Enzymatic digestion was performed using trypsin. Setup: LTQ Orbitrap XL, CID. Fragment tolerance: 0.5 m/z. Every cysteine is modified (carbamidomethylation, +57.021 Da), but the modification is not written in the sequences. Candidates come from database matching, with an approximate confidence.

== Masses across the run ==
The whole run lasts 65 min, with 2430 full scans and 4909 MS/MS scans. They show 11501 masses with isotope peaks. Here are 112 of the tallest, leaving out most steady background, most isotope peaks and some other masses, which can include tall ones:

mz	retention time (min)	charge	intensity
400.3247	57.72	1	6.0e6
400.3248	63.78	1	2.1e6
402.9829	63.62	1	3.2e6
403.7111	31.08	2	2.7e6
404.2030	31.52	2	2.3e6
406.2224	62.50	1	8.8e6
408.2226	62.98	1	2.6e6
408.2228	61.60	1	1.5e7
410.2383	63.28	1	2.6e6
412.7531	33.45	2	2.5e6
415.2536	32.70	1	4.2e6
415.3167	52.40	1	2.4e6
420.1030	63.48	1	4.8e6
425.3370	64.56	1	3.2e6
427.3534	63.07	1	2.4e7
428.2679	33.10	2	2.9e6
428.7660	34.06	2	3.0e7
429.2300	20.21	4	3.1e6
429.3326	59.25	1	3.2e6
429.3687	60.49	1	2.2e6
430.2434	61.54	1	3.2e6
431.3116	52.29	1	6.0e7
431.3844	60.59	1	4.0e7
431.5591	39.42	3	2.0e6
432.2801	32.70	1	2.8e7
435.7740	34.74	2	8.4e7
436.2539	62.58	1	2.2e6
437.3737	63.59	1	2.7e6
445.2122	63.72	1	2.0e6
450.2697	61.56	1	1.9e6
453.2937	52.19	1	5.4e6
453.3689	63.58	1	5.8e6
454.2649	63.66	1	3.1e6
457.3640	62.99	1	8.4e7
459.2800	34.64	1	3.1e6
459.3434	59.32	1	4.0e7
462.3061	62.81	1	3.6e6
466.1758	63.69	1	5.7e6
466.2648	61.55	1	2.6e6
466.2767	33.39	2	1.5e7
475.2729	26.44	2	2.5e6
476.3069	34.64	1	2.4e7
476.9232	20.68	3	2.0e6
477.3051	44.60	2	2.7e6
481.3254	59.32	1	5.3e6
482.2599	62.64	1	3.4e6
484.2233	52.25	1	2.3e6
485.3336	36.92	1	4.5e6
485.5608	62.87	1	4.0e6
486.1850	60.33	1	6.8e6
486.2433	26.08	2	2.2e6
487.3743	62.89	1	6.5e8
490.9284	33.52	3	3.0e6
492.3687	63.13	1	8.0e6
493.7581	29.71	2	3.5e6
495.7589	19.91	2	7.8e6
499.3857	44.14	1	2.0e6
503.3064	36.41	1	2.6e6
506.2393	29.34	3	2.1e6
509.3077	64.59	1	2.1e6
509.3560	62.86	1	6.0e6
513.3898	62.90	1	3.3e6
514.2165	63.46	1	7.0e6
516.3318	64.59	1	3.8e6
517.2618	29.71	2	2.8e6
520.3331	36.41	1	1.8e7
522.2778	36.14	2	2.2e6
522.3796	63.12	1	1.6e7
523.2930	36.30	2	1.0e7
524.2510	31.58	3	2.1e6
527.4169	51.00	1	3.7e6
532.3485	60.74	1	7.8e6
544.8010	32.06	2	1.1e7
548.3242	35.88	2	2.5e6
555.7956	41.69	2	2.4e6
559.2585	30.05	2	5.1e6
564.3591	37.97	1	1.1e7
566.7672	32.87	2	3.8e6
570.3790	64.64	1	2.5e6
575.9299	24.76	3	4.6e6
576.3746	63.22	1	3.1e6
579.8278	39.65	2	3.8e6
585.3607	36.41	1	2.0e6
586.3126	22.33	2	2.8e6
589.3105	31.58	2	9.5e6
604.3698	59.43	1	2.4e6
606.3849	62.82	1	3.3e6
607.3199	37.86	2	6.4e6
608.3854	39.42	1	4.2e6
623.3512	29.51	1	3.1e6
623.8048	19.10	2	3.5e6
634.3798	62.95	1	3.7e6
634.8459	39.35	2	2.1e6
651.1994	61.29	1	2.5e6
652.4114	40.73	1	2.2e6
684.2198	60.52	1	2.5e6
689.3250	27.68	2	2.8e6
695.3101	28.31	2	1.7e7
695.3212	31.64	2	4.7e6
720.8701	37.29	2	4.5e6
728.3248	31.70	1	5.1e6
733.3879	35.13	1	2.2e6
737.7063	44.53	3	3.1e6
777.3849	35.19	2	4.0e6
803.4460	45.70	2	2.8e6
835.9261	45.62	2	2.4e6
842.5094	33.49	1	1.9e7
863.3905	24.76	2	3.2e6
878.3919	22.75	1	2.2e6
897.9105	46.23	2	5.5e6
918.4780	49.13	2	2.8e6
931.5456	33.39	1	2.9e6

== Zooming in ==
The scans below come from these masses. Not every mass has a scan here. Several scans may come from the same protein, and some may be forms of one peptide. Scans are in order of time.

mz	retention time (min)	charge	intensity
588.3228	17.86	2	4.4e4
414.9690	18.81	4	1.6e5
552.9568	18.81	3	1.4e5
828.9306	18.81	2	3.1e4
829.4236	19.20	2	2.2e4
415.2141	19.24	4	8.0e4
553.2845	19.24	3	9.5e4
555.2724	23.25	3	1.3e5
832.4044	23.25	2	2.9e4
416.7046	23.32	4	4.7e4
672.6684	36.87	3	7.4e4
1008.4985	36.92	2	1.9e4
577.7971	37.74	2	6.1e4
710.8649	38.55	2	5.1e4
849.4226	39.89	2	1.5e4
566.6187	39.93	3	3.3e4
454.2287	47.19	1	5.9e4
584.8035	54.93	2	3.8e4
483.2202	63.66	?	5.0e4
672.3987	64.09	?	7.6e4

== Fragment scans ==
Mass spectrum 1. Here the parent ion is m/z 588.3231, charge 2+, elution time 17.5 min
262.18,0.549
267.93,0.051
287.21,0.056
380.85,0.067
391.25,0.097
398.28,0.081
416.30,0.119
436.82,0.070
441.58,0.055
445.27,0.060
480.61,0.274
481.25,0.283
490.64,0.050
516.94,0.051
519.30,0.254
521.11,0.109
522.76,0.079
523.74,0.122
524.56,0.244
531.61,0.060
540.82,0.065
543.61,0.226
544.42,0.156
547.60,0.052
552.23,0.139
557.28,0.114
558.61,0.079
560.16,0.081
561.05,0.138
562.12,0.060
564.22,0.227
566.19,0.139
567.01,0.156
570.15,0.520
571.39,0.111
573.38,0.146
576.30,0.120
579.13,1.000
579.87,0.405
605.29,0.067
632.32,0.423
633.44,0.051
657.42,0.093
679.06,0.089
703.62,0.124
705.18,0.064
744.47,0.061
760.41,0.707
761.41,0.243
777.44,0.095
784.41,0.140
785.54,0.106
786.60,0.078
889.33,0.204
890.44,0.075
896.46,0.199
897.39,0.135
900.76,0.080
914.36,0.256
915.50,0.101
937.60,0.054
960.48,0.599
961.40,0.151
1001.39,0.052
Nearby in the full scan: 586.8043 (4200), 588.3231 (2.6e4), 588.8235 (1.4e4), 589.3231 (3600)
Peptide: SKAEGALKDTR (prob. 0.99)
Fragment ions: 287.21 [b3]; 380.85 [y7 2+]; 391.25 [y3]; 416.30 [b4]; 519.30 [y4]; 579.13 [parent-H2O 2+]; 632.32 [y5]; 633.44 [y5 M+1]; 657.42 [b7]; 760.41 [y7]; 761.41 [y7 M+1]; 889.33 [y8]; 890.44 [y8 M+1]; 960.48 [y9]; 961.40 [y9 M+1]; 1001.39 [b10]

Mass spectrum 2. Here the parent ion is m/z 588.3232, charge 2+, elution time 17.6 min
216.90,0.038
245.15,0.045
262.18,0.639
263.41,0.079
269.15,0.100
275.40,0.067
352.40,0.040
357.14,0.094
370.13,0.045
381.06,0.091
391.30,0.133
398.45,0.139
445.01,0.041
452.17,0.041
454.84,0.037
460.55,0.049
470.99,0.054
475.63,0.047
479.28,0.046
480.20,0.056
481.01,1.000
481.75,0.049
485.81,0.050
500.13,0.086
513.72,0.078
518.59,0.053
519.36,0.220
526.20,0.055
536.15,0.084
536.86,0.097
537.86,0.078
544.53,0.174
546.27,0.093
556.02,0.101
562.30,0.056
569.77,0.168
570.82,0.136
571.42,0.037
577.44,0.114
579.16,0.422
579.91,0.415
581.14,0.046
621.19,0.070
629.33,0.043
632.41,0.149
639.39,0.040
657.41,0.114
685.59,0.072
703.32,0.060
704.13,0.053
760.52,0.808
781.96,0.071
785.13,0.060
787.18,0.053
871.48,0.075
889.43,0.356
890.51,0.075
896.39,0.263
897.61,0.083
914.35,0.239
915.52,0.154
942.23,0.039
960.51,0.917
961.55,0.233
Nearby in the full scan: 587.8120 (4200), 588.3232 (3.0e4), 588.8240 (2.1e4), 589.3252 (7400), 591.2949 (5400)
Same precursor as scan 1 and at about the same time. The peaks in common include scan 1's b7, y3, y4, y5, y7, y7 2+, y8 and y9.
Peptide: SKAEGALKDTR (prob. 0.99)
Fragment ions: 269.15 [b3-H2O]; 352.40 [y6 2+]; 381.06 [y7 2+]; 391.30 [y3]; 481.01 [y9 2+]; 519.36 [y4]; 579.16 [parent-H2O 2+]; 632.41 [y5]; 639.39 [b7-H2O]; 657.41 [b7]; 760.52 [y7]; 871.48 [y8-H2O]; 889.43 [y8]; 890.51 [y8 M+1]; 960.51 [y9]; 961.55 [y9 M+1]

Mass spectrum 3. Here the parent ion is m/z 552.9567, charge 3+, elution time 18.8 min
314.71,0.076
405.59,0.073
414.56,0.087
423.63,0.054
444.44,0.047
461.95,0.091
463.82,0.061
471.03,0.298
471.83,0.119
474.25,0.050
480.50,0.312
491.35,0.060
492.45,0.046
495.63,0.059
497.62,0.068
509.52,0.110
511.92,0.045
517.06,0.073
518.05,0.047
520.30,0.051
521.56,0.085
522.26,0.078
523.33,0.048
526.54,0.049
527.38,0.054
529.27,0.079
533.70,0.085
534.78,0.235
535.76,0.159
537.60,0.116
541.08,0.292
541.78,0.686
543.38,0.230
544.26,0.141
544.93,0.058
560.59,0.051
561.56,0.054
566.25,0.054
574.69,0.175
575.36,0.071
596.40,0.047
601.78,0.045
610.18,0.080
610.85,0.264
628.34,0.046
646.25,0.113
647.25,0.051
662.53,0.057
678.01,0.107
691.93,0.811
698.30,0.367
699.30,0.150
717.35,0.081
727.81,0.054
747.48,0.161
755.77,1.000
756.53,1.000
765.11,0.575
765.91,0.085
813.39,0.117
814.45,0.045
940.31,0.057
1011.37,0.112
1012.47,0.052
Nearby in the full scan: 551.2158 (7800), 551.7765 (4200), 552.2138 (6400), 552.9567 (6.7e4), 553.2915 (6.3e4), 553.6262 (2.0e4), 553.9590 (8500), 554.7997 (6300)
Peptide: ANQRLDNQAHAYKK (prob. 0.99)
Fragment ions: 471.03 [b8 2+]; 480.50 [y8 2+]; 537.60 [y9 2+]; 574.69 [b10 2+]; 610.18 [b11 2+]; 628.34 [y5-H2O]; 646.25 [y5]; 647.25 [y5 M+1]; 691.93 [b12 2+]; 698.30 [b6]; 699.30 [b6 M+1]; 717.35 [y6]; 755.77 [b13 2+]; 940.31 [b8]; 1011.37 [b9]; 1012.47 [b9 M+1]

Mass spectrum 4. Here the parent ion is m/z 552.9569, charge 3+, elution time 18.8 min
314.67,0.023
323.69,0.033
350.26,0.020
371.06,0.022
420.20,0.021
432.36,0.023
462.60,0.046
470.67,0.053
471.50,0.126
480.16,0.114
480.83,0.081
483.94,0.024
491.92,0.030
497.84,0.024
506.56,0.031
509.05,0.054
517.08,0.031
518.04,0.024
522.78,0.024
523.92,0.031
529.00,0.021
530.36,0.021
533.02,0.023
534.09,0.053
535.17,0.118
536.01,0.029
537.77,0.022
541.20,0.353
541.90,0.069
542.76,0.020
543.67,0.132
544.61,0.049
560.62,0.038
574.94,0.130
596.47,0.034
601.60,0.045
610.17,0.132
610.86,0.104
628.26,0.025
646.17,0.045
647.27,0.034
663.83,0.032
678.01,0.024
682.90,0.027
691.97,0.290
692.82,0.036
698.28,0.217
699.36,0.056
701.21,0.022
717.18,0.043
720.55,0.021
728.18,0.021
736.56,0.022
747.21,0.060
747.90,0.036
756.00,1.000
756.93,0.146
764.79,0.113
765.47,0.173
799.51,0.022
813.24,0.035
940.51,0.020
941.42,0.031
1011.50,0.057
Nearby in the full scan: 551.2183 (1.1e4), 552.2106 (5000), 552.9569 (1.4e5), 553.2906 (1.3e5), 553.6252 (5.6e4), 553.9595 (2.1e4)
The same precursor as scan 3 and at about the same time. Recurring here: that scan's b9, b10 2+, b11 2+, b12 2+, b13 2+, y5, y8 2+ and y9 2+.
Peptide: ANQRLDNQAHAYKK (prob. 0.99)
Fragment ions: 480.16 [y8 2+]; 537.77 [y9 2+]; 574.94 [b10 2+]; 610.17 [b11 2+]; 646.17 [y5]; 691.97 [b12 2+]; 698.28 [b6]; 756.00 [b13 2+]; 940.51 [b8]; 1011.50 [b9]

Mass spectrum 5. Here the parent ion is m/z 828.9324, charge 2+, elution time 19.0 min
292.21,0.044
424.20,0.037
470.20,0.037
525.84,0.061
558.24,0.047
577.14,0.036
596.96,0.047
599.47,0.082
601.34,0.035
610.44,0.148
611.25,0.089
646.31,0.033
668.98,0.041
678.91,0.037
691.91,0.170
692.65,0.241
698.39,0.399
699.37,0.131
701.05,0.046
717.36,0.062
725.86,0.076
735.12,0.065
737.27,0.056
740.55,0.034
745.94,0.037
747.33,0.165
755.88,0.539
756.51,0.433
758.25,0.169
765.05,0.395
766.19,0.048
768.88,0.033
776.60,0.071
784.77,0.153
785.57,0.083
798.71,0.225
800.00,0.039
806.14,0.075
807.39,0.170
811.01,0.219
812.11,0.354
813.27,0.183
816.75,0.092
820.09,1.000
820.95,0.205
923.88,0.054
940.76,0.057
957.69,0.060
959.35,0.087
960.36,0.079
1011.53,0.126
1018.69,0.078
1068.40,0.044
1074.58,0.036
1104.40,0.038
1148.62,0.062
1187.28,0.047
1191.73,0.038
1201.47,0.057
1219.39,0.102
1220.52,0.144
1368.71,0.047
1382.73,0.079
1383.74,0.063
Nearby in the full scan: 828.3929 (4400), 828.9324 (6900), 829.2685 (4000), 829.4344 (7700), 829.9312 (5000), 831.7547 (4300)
Same neutral mass as scan 4, in a different charge state and at about the same time. Shared peaks include scan 4's b6, b9, b11 2+, b12 2+, b13 2+ and y5.
Peptide: ANQRLDNQAHAYKK (prob. 0.99)
Fragment ions: 470.20 [b4]; 610.44 [b11 2+]; 646.31 [y5]; 691.91 [b12 2+]; 698.39 [b6]; 699.37 [b6 M+1]; 717.36 [y6]; 755.88 [b13 2+]; 812.11 [b7]; 813.27 [b7 M+1]; 820.09 [parent-H2O 2+]; 959.35 [y8]; 1011.53 [b9]; 1074.58 [y9]; 1148.62 [b10]; 1201.47 [b11-H2O]; 1219.39 [b11]

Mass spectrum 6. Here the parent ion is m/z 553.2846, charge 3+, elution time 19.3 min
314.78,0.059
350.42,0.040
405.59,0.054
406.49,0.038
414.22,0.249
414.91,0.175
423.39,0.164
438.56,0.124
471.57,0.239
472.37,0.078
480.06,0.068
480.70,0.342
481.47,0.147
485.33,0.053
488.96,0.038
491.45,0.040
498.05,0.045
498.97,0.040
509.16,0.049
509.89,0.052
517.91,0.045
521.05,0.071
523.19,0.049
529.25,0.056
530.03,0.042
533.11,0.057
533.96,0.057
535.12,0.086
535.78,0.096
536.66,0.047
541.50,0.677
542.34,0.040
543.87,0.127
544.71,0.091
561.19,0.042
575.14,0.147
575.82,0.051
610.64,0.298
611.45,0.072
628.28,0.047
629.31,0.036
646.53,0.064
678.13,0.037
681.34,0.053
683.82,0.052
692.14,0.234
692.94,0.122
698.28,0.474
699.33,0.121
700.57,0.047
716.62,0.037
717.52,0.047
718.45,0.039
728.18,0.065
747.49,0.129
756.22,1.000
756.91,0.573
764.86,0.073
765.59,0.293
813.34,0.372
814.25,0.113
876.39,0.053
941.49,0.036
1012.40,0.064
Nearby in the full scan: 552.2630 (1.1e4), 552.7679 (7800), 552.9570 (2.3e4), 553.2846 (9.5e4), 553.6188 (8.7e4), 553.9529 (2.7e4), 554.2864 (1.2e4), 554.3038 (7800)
Against scan 5, the neutral mass is about 0.98 Da heavier. The peaks in common include that scan's b6, b11 2+, b12 2+ and b13 2+.
Peptide: ANQRLDN(deam)QAHAYKK (prob. 0.85); or ANQRLDNQ(deam)AHAYKK (prob. 0.05)
Same sequence; the site is what is uncertain.
Fragment ions, assuming the first: 423.39 [y7 2+]; 471.57 [b8 2+]; 480.70 [y8 2+]; 509.16 [y4]; 575.14 [b10 2+]; 610.64 [b11 2+]; 681.34 [b6-NH3]; 692.14 [b12 2+]; 698.28 [b6]; 699.33 [b6 M+1]; 747.49 [b13-H2O 2+]; 756.22 [b13 2+]; 813.34 [b7]; 814.25 [b7 M+1]; 941.49 [b8]; 1012.40 [b9]

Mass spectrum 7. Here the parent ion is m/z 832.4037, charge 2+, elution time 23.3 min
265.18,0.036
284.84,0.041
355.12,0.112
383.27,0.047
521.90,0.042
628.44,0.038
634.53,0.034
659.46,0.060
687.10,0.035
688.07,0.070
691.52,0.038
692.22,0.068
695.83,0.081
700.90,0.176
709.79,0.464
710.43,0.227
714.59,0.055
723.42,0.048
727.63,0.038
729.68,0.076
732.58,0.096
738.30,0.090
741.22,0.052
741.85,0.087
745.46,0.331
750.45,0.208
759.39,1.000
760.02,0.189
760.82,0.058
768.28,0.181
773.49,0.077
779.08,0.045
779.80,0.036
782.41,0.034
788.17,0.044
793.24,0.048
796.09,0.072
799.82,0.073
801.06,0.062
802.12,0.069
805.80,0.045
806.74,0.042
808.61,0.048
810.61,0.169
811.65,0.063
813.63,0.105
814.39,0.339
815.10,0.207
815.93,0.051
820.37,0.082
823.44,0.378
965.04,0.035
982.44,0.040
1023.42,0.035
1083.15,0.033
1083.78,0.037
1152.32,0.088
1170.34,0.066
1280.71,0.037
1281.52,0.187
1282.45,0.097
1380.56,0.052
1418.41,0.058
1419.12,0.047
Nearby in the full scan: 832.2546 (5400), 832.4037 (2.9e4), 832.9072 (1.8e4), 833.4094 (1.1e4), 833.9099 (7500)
Peptide: TSTGFSTGGAREEHVK (prob. 0.99)
Fragment ions: 383.27 [y3]; 659.46 [y12 2+]; 688.07 [y13 2+]; 709.79 [b14 2+]; 738.30 [y14 2+]; 759.39 [b15 2+]; 768.28 [a9]; 823.44 [parent-H2O 2+]; 982.44 [y9]; 1023.42 [b11]; 1152.32 [b12]; 1281.52 [b13]; 1282.45 [b13 M+1]

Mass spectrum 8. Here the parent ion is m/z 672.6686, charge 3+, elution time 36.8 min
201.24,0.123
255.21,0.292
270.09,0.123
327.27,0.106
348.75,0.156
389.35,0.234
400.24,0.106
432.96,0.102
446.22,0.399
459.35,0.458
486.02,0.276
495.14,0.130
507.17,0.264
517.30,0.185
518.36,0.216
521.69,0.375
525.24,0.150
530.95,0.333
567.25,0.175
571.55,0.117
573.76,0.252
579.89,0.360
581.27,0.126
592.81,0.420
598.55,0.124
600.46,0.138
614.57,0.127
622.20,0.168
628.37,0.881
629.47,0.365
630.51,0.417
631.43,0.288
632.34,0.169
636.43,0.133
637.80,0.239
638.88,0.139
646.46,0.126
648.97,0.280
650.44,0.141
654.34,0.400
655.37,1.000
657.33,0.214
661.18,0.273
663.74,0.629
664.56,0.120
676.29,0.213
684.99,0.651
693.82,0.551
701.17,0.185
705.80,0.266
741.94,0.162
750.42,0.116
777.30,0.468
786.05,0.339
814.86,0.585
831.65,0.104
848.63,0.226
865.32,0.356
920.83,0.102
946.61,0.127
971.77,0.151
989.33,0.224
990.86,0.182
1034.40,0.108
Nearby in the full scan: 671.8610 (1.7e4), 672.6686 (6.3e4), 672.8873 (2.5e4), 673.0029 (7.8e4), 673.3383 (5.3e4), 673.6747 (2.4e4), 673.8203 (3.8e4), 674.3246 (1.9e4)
Peptide: NRDIM(ox)GATNPDNALAGTLR (prob. 0.99)
Fragment ions: 270.09 [y2-H2O]; 389.35 [y3]; 446.22 [y4]; 495.14 [b9 2+]; 517.30 [y5]; 571.55 [y11 2+]; 622.20 [y12 2+]; 628.37 [b5-H2O]; 629.47 [b5-H2O M+1]; 630.51 [y6]; 646.46 [b5]; 657.33 [y13 2+]; 684.99 [b13-H2O 2+]; 693.82 [b13 2+]; 750.42 [b14 2+ or y15-H2O 2+]; 786.05 [b15 2+]; 814.86 [b16 2+]; 865.32 [b17 2+]; 989.33 [b9]

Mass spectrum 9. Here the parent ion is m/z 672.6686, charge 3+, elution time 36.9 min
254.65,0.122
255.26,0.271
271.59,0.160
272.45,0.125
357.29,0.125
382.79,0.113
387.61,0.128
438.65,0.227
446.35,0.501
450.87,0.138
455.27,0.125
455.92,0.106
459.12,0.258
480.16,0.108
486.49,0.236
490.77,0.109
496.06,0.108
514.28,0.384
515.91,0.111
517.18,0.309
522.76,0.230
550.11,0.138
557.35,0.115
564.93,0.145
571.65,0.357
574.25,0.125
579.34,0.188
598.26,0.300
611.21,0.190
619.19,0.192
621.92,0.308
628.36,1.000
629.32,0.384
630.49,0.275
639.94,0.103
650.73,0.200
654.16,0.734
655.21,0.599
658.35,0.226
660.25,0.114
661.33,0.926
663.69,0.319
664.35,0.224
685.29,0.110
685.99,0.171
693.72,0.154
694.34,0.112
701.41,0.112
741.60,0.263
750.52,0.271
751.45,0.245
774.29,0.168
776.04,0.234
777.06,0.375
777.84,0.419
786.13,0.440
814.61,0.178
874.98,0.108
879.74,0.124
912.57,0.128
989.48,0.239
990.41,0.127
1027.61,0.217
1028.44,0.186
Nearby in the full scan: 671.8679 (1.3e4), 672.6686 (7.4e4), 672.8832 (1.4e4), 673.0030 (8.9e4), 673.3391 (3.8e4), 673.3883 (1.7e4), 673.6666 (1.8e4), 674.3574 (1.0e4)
The same precursor as scan 8 and at about the same time. The peaks in common include scan 8's b9, b15 2+, b16 2+, y4, y5, y11 2+ and y12 2+.
Peptide: NRDIM(ox)GATNPDNALAGTLR (prob. 0.99)
Fragment ions: 446.35 [y4]; 514.28 [y10 2+]; 517.18 [y5]; 571.65 [y11 2+]; 621.92 [y12 2+]; 628.36 [b5-H2O]; 629.32 [b5-H2O M+1]; 658.35 [b12 2+]; 685.99 [y14 2+]; 701.41 [y7]; 750.52 [b14 2+ or y15-H2O 2+]; 774.29 [b7]; 777.06 [b15-H2O 2+]; 786.13 [b15 2+]; 814.61 [b16 2+]; 989.48 [b9]; 990.41 [b9 M+1]; 1027.61 [y10]

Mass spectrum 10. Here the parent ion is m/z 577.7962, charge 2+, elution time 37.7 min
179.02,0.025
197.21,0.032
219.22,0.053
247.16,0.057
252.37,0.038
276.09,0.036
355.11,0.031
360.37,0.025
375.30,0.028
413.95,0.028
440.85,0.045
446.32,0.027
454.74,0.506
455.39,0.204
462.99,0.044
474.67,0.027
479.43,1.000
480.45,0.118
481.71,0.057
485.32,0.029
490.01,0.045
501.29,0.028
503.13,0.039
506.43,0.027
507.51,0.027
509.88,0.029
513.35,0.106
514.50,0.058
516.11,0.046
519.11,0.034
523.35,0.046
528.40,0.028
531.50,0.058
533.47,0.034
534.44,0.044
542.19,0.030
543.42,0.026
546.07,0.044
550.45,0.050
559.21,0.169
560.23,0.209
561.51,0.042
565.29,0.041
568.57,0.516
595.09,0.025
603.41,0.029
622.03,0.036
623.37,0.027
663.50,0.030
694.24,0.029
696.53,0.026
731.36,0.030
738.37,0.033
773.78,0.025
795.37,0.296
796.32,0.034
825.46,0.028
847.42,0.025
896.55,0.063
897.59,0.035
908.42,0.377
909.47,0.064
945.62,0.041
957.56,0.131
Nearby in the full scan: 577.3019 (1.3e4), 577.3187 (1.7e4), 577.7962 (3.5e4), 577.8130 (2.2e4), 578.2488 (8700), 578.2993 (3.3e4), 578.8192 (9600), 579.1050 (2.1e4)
Peptide: FVLGDM(ox)TVTR (prob. 0.99)
Fragment ions: 219.22 [a2]; 247.16 [b2]; 276.09 [y2]; 360.37 [b3]; 375.30 [y3]; 454.74 [y8 2+]; 568.57 [parent-H2O 2+]; 623.37 [y5]; 738.37 [y6]; 795.37 [y7]; 796.32 [y7 M+1]; 908.42 [y8]; 909.47 [y8 M+1]

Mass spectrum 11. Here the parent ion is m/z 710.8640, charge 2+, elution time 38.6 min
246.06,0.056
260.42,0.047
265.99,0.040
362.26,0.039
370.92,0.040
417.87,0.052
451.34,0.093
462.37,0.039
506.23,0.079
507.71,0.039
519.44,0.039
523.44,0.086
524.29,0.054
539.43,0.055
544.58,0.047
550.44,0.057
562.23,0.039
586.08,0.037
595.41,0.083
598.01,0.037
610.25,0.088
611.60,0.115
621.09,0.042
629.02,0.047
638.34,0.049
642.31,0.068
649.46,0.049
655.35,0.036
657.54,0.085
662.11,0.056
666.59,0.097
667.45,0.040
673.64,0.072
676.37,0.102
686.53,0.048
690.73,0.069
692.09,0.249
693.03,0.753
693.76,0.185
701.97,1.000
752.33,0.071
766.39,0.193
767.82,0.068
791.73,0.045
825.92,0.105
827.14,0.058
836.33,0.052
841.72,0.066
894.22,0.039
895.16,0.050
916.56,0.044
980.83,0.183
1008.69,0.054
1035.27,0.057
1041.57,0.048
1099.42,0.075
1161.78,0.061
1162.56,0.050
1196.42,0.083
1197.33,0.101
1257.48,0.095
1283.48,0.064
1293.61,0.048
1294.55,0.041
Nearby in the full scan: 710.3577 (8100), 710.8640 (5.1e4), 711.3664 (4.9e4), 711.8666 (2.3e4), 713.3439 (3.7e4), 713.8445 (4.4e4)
Peptide: HSTSNQPYFVLK (prob. 0.99)
Fragment ions: 506.23 [y4]; 642.31 [y11 2+]; 655.35 [b6]; 701.97 [parent-H2O 2+]; 752.33 [b7]; 766.39 [y6]; 1196.42 [y10]; 1257.48 [b11-NH3]; 1283.48 [y11]

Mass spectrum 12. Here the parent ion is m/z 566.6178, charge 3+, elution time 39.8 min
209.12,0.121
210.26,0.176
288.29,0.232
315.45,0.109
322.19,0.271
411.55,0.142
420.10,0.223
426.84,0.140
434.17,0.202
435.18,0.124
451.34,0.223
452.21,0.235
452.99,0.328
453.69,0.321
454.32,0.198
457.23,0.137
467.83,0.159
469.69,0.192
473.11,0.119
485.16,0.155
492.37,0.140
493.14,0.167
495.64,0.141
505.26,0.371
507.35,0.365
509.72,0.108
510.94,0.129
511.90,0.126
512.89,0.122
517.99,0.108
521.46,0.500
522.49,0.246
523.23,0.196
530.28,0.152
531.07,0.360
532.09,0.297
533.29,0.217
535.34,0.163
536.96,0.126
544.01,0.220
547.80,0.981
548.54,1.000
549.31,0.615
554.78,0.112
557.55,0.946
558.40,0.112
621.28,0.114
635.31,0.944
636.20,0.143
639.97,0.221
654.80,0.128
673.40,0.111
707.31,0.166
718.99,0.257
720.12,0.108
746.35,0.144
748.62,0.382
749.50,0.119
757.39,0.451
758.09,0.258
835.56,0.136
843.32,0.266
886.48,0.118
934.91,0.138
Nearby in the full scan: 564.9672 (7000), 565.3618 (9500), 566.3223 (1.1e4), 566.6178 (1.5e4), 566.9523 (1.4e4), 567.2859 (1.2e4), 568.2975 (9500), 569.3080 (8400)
Peptide: AIDM(ox)FLKVEGASGESK (prob. 0.90)
Fragment ions: 420.10 [y4]; 467.83 [b8 2+]; 505.26 [y14 3+]; 507.35 [y5]; 635.31 [y7]; 636.20 [y7 M+1]; 639.97 [b12 2+]; 707.31 [b6]; 757.39 [y14 2+]; 835.56 [b7]

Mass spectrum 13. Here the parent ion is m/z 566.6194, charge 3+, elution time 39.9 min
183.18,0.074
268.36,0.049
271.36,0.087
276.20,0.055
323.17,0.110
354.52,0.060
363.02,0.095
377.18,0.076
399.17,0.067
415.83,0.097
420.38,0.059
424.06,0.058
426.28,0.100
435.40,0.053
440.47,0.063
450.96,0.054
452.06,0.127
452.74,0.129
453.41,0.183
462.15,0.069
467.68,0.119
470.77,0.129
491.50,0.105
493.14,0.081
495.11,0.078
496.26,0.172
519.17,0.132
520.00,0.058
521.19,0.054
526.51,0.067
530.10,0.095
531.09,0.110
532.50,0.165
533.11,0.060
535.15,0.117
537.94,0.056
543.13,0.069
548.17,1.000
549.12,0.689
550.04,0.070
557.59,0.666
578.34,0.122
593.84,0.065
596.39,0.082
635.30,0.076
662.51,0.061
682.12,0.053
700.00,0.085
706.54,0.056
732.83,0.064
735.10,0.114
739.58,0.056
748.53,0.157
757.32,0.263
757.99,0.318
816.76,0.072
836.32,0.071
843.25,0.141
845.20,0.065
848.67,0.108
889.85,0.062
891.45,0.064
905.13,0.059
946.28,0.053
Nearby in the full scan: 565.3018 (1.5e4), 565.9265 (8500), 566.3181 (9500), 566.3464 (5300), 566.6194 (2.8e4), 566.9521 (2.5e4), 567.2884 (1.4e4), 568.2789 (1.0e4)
Same precursor as scan 12 and at about the same time. Recurring here: that scan's b8 2+, y4, y7 and y14 2+.
Peptide: AIDM(ox)FLKVEGASGESK (prob. 0.99)
Fragment ions: 363.02 [y3 or y11-H2O 3+]; 420.38 [y4]; 467.68 [b8 2+]; 496.26 [y10 2+]; 532.50 [b9 2+]; 578.34 [y6]; 596.39 [b11 2+]; 635.30 [y7]; 700.00 [y13 2+]; 732.83 [b14 2+]; 748.53 [y14-H2O 2+]; 757.32 [y14 2+]

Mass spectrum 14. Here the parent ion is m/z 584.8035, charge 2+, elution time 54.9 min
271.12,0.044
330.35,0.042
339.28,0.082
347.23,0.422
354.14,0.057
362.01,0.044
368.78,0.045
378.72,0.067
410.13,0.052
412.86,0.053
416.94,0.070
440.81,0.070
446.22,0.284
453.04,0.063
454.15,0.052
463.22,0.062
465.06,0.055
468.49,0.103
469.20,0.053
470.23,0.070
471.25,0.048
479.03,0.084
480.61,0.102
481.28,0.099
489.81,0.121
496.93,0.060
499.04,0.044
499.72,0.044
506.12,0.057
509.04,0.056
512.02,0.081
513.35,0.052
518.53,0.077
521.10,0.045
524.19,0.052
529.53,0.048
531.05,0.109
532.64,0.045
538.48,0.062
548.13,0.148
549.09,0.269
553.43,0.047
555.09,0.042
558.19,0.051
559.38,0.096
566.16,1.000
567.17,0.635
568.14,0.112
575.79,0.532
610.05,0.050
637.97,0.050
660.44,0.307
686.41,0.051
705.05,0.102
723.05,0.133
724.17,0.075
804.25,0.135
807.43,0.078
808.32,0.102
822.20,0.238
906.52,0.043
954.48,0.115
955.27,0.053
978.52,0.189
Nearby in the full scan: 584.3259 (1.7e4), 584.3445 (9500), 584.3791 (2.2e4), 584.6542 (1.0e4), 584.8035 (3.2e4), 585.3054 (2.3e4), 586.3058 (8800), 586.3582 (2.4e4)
Peptide: VDFFTLVRGD (prob. 0.99)
Fragment ions: 347.23 [y3]; 362.01 [b3]; 446.22 [y4]; 481.28 [a4]; 489.81 [b8 2+]; 559.38 [y5]; 575.79 [parent-H2O 2+]; 660.44 [y6]; 807.43 [y7]; 822.20 [b7]; 954.48 [y8]; 978.52 [b8]

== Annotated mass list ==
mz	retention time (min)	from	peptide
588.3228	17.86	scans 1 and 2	SKAEGALKDTR
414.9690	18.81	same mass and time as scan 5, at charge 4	ANQRLDNQAHAYKK
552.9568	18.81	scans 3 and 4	ANQRLDNQAHAYKK
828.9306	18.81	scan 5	ANQRLDNQAHAYKK
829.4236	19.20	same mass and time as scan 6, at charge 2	ANQRLDN(deam)QAHAYKK (site uncertain)
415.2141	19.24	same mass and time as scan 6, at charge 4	ANQRLDN(deam)QAHAYKK (site uncertain)
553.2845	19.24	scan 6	ANQRLDN(deam)QAHAYKK (site uncertain)
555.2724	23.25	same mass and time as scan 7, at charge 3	TSTGFSTGGAREEHVK
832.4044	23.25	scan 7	TSTGFSTGGAREEHVK
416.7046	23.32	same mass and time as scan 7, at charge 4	TSTGFSTGGAREEHVK
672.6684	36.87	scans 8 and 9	NRDIM(ox)GATNPDNALAGTLR
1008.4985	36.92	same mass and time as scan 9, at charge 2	NRDIM(ox)GATNPDNALAGTLR
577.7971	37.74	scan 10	FVLGDM(ox)TVTR
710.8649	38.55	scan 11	HSTSNQPYFVLK
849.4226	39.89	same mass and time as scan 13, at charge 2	AIDM(ox)FLKVEGASGESK
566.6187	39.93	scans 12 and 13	AIDM(ox)FLKVEGASGESK
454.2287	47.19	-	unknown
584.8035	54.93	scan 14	VDFFTLVRGD
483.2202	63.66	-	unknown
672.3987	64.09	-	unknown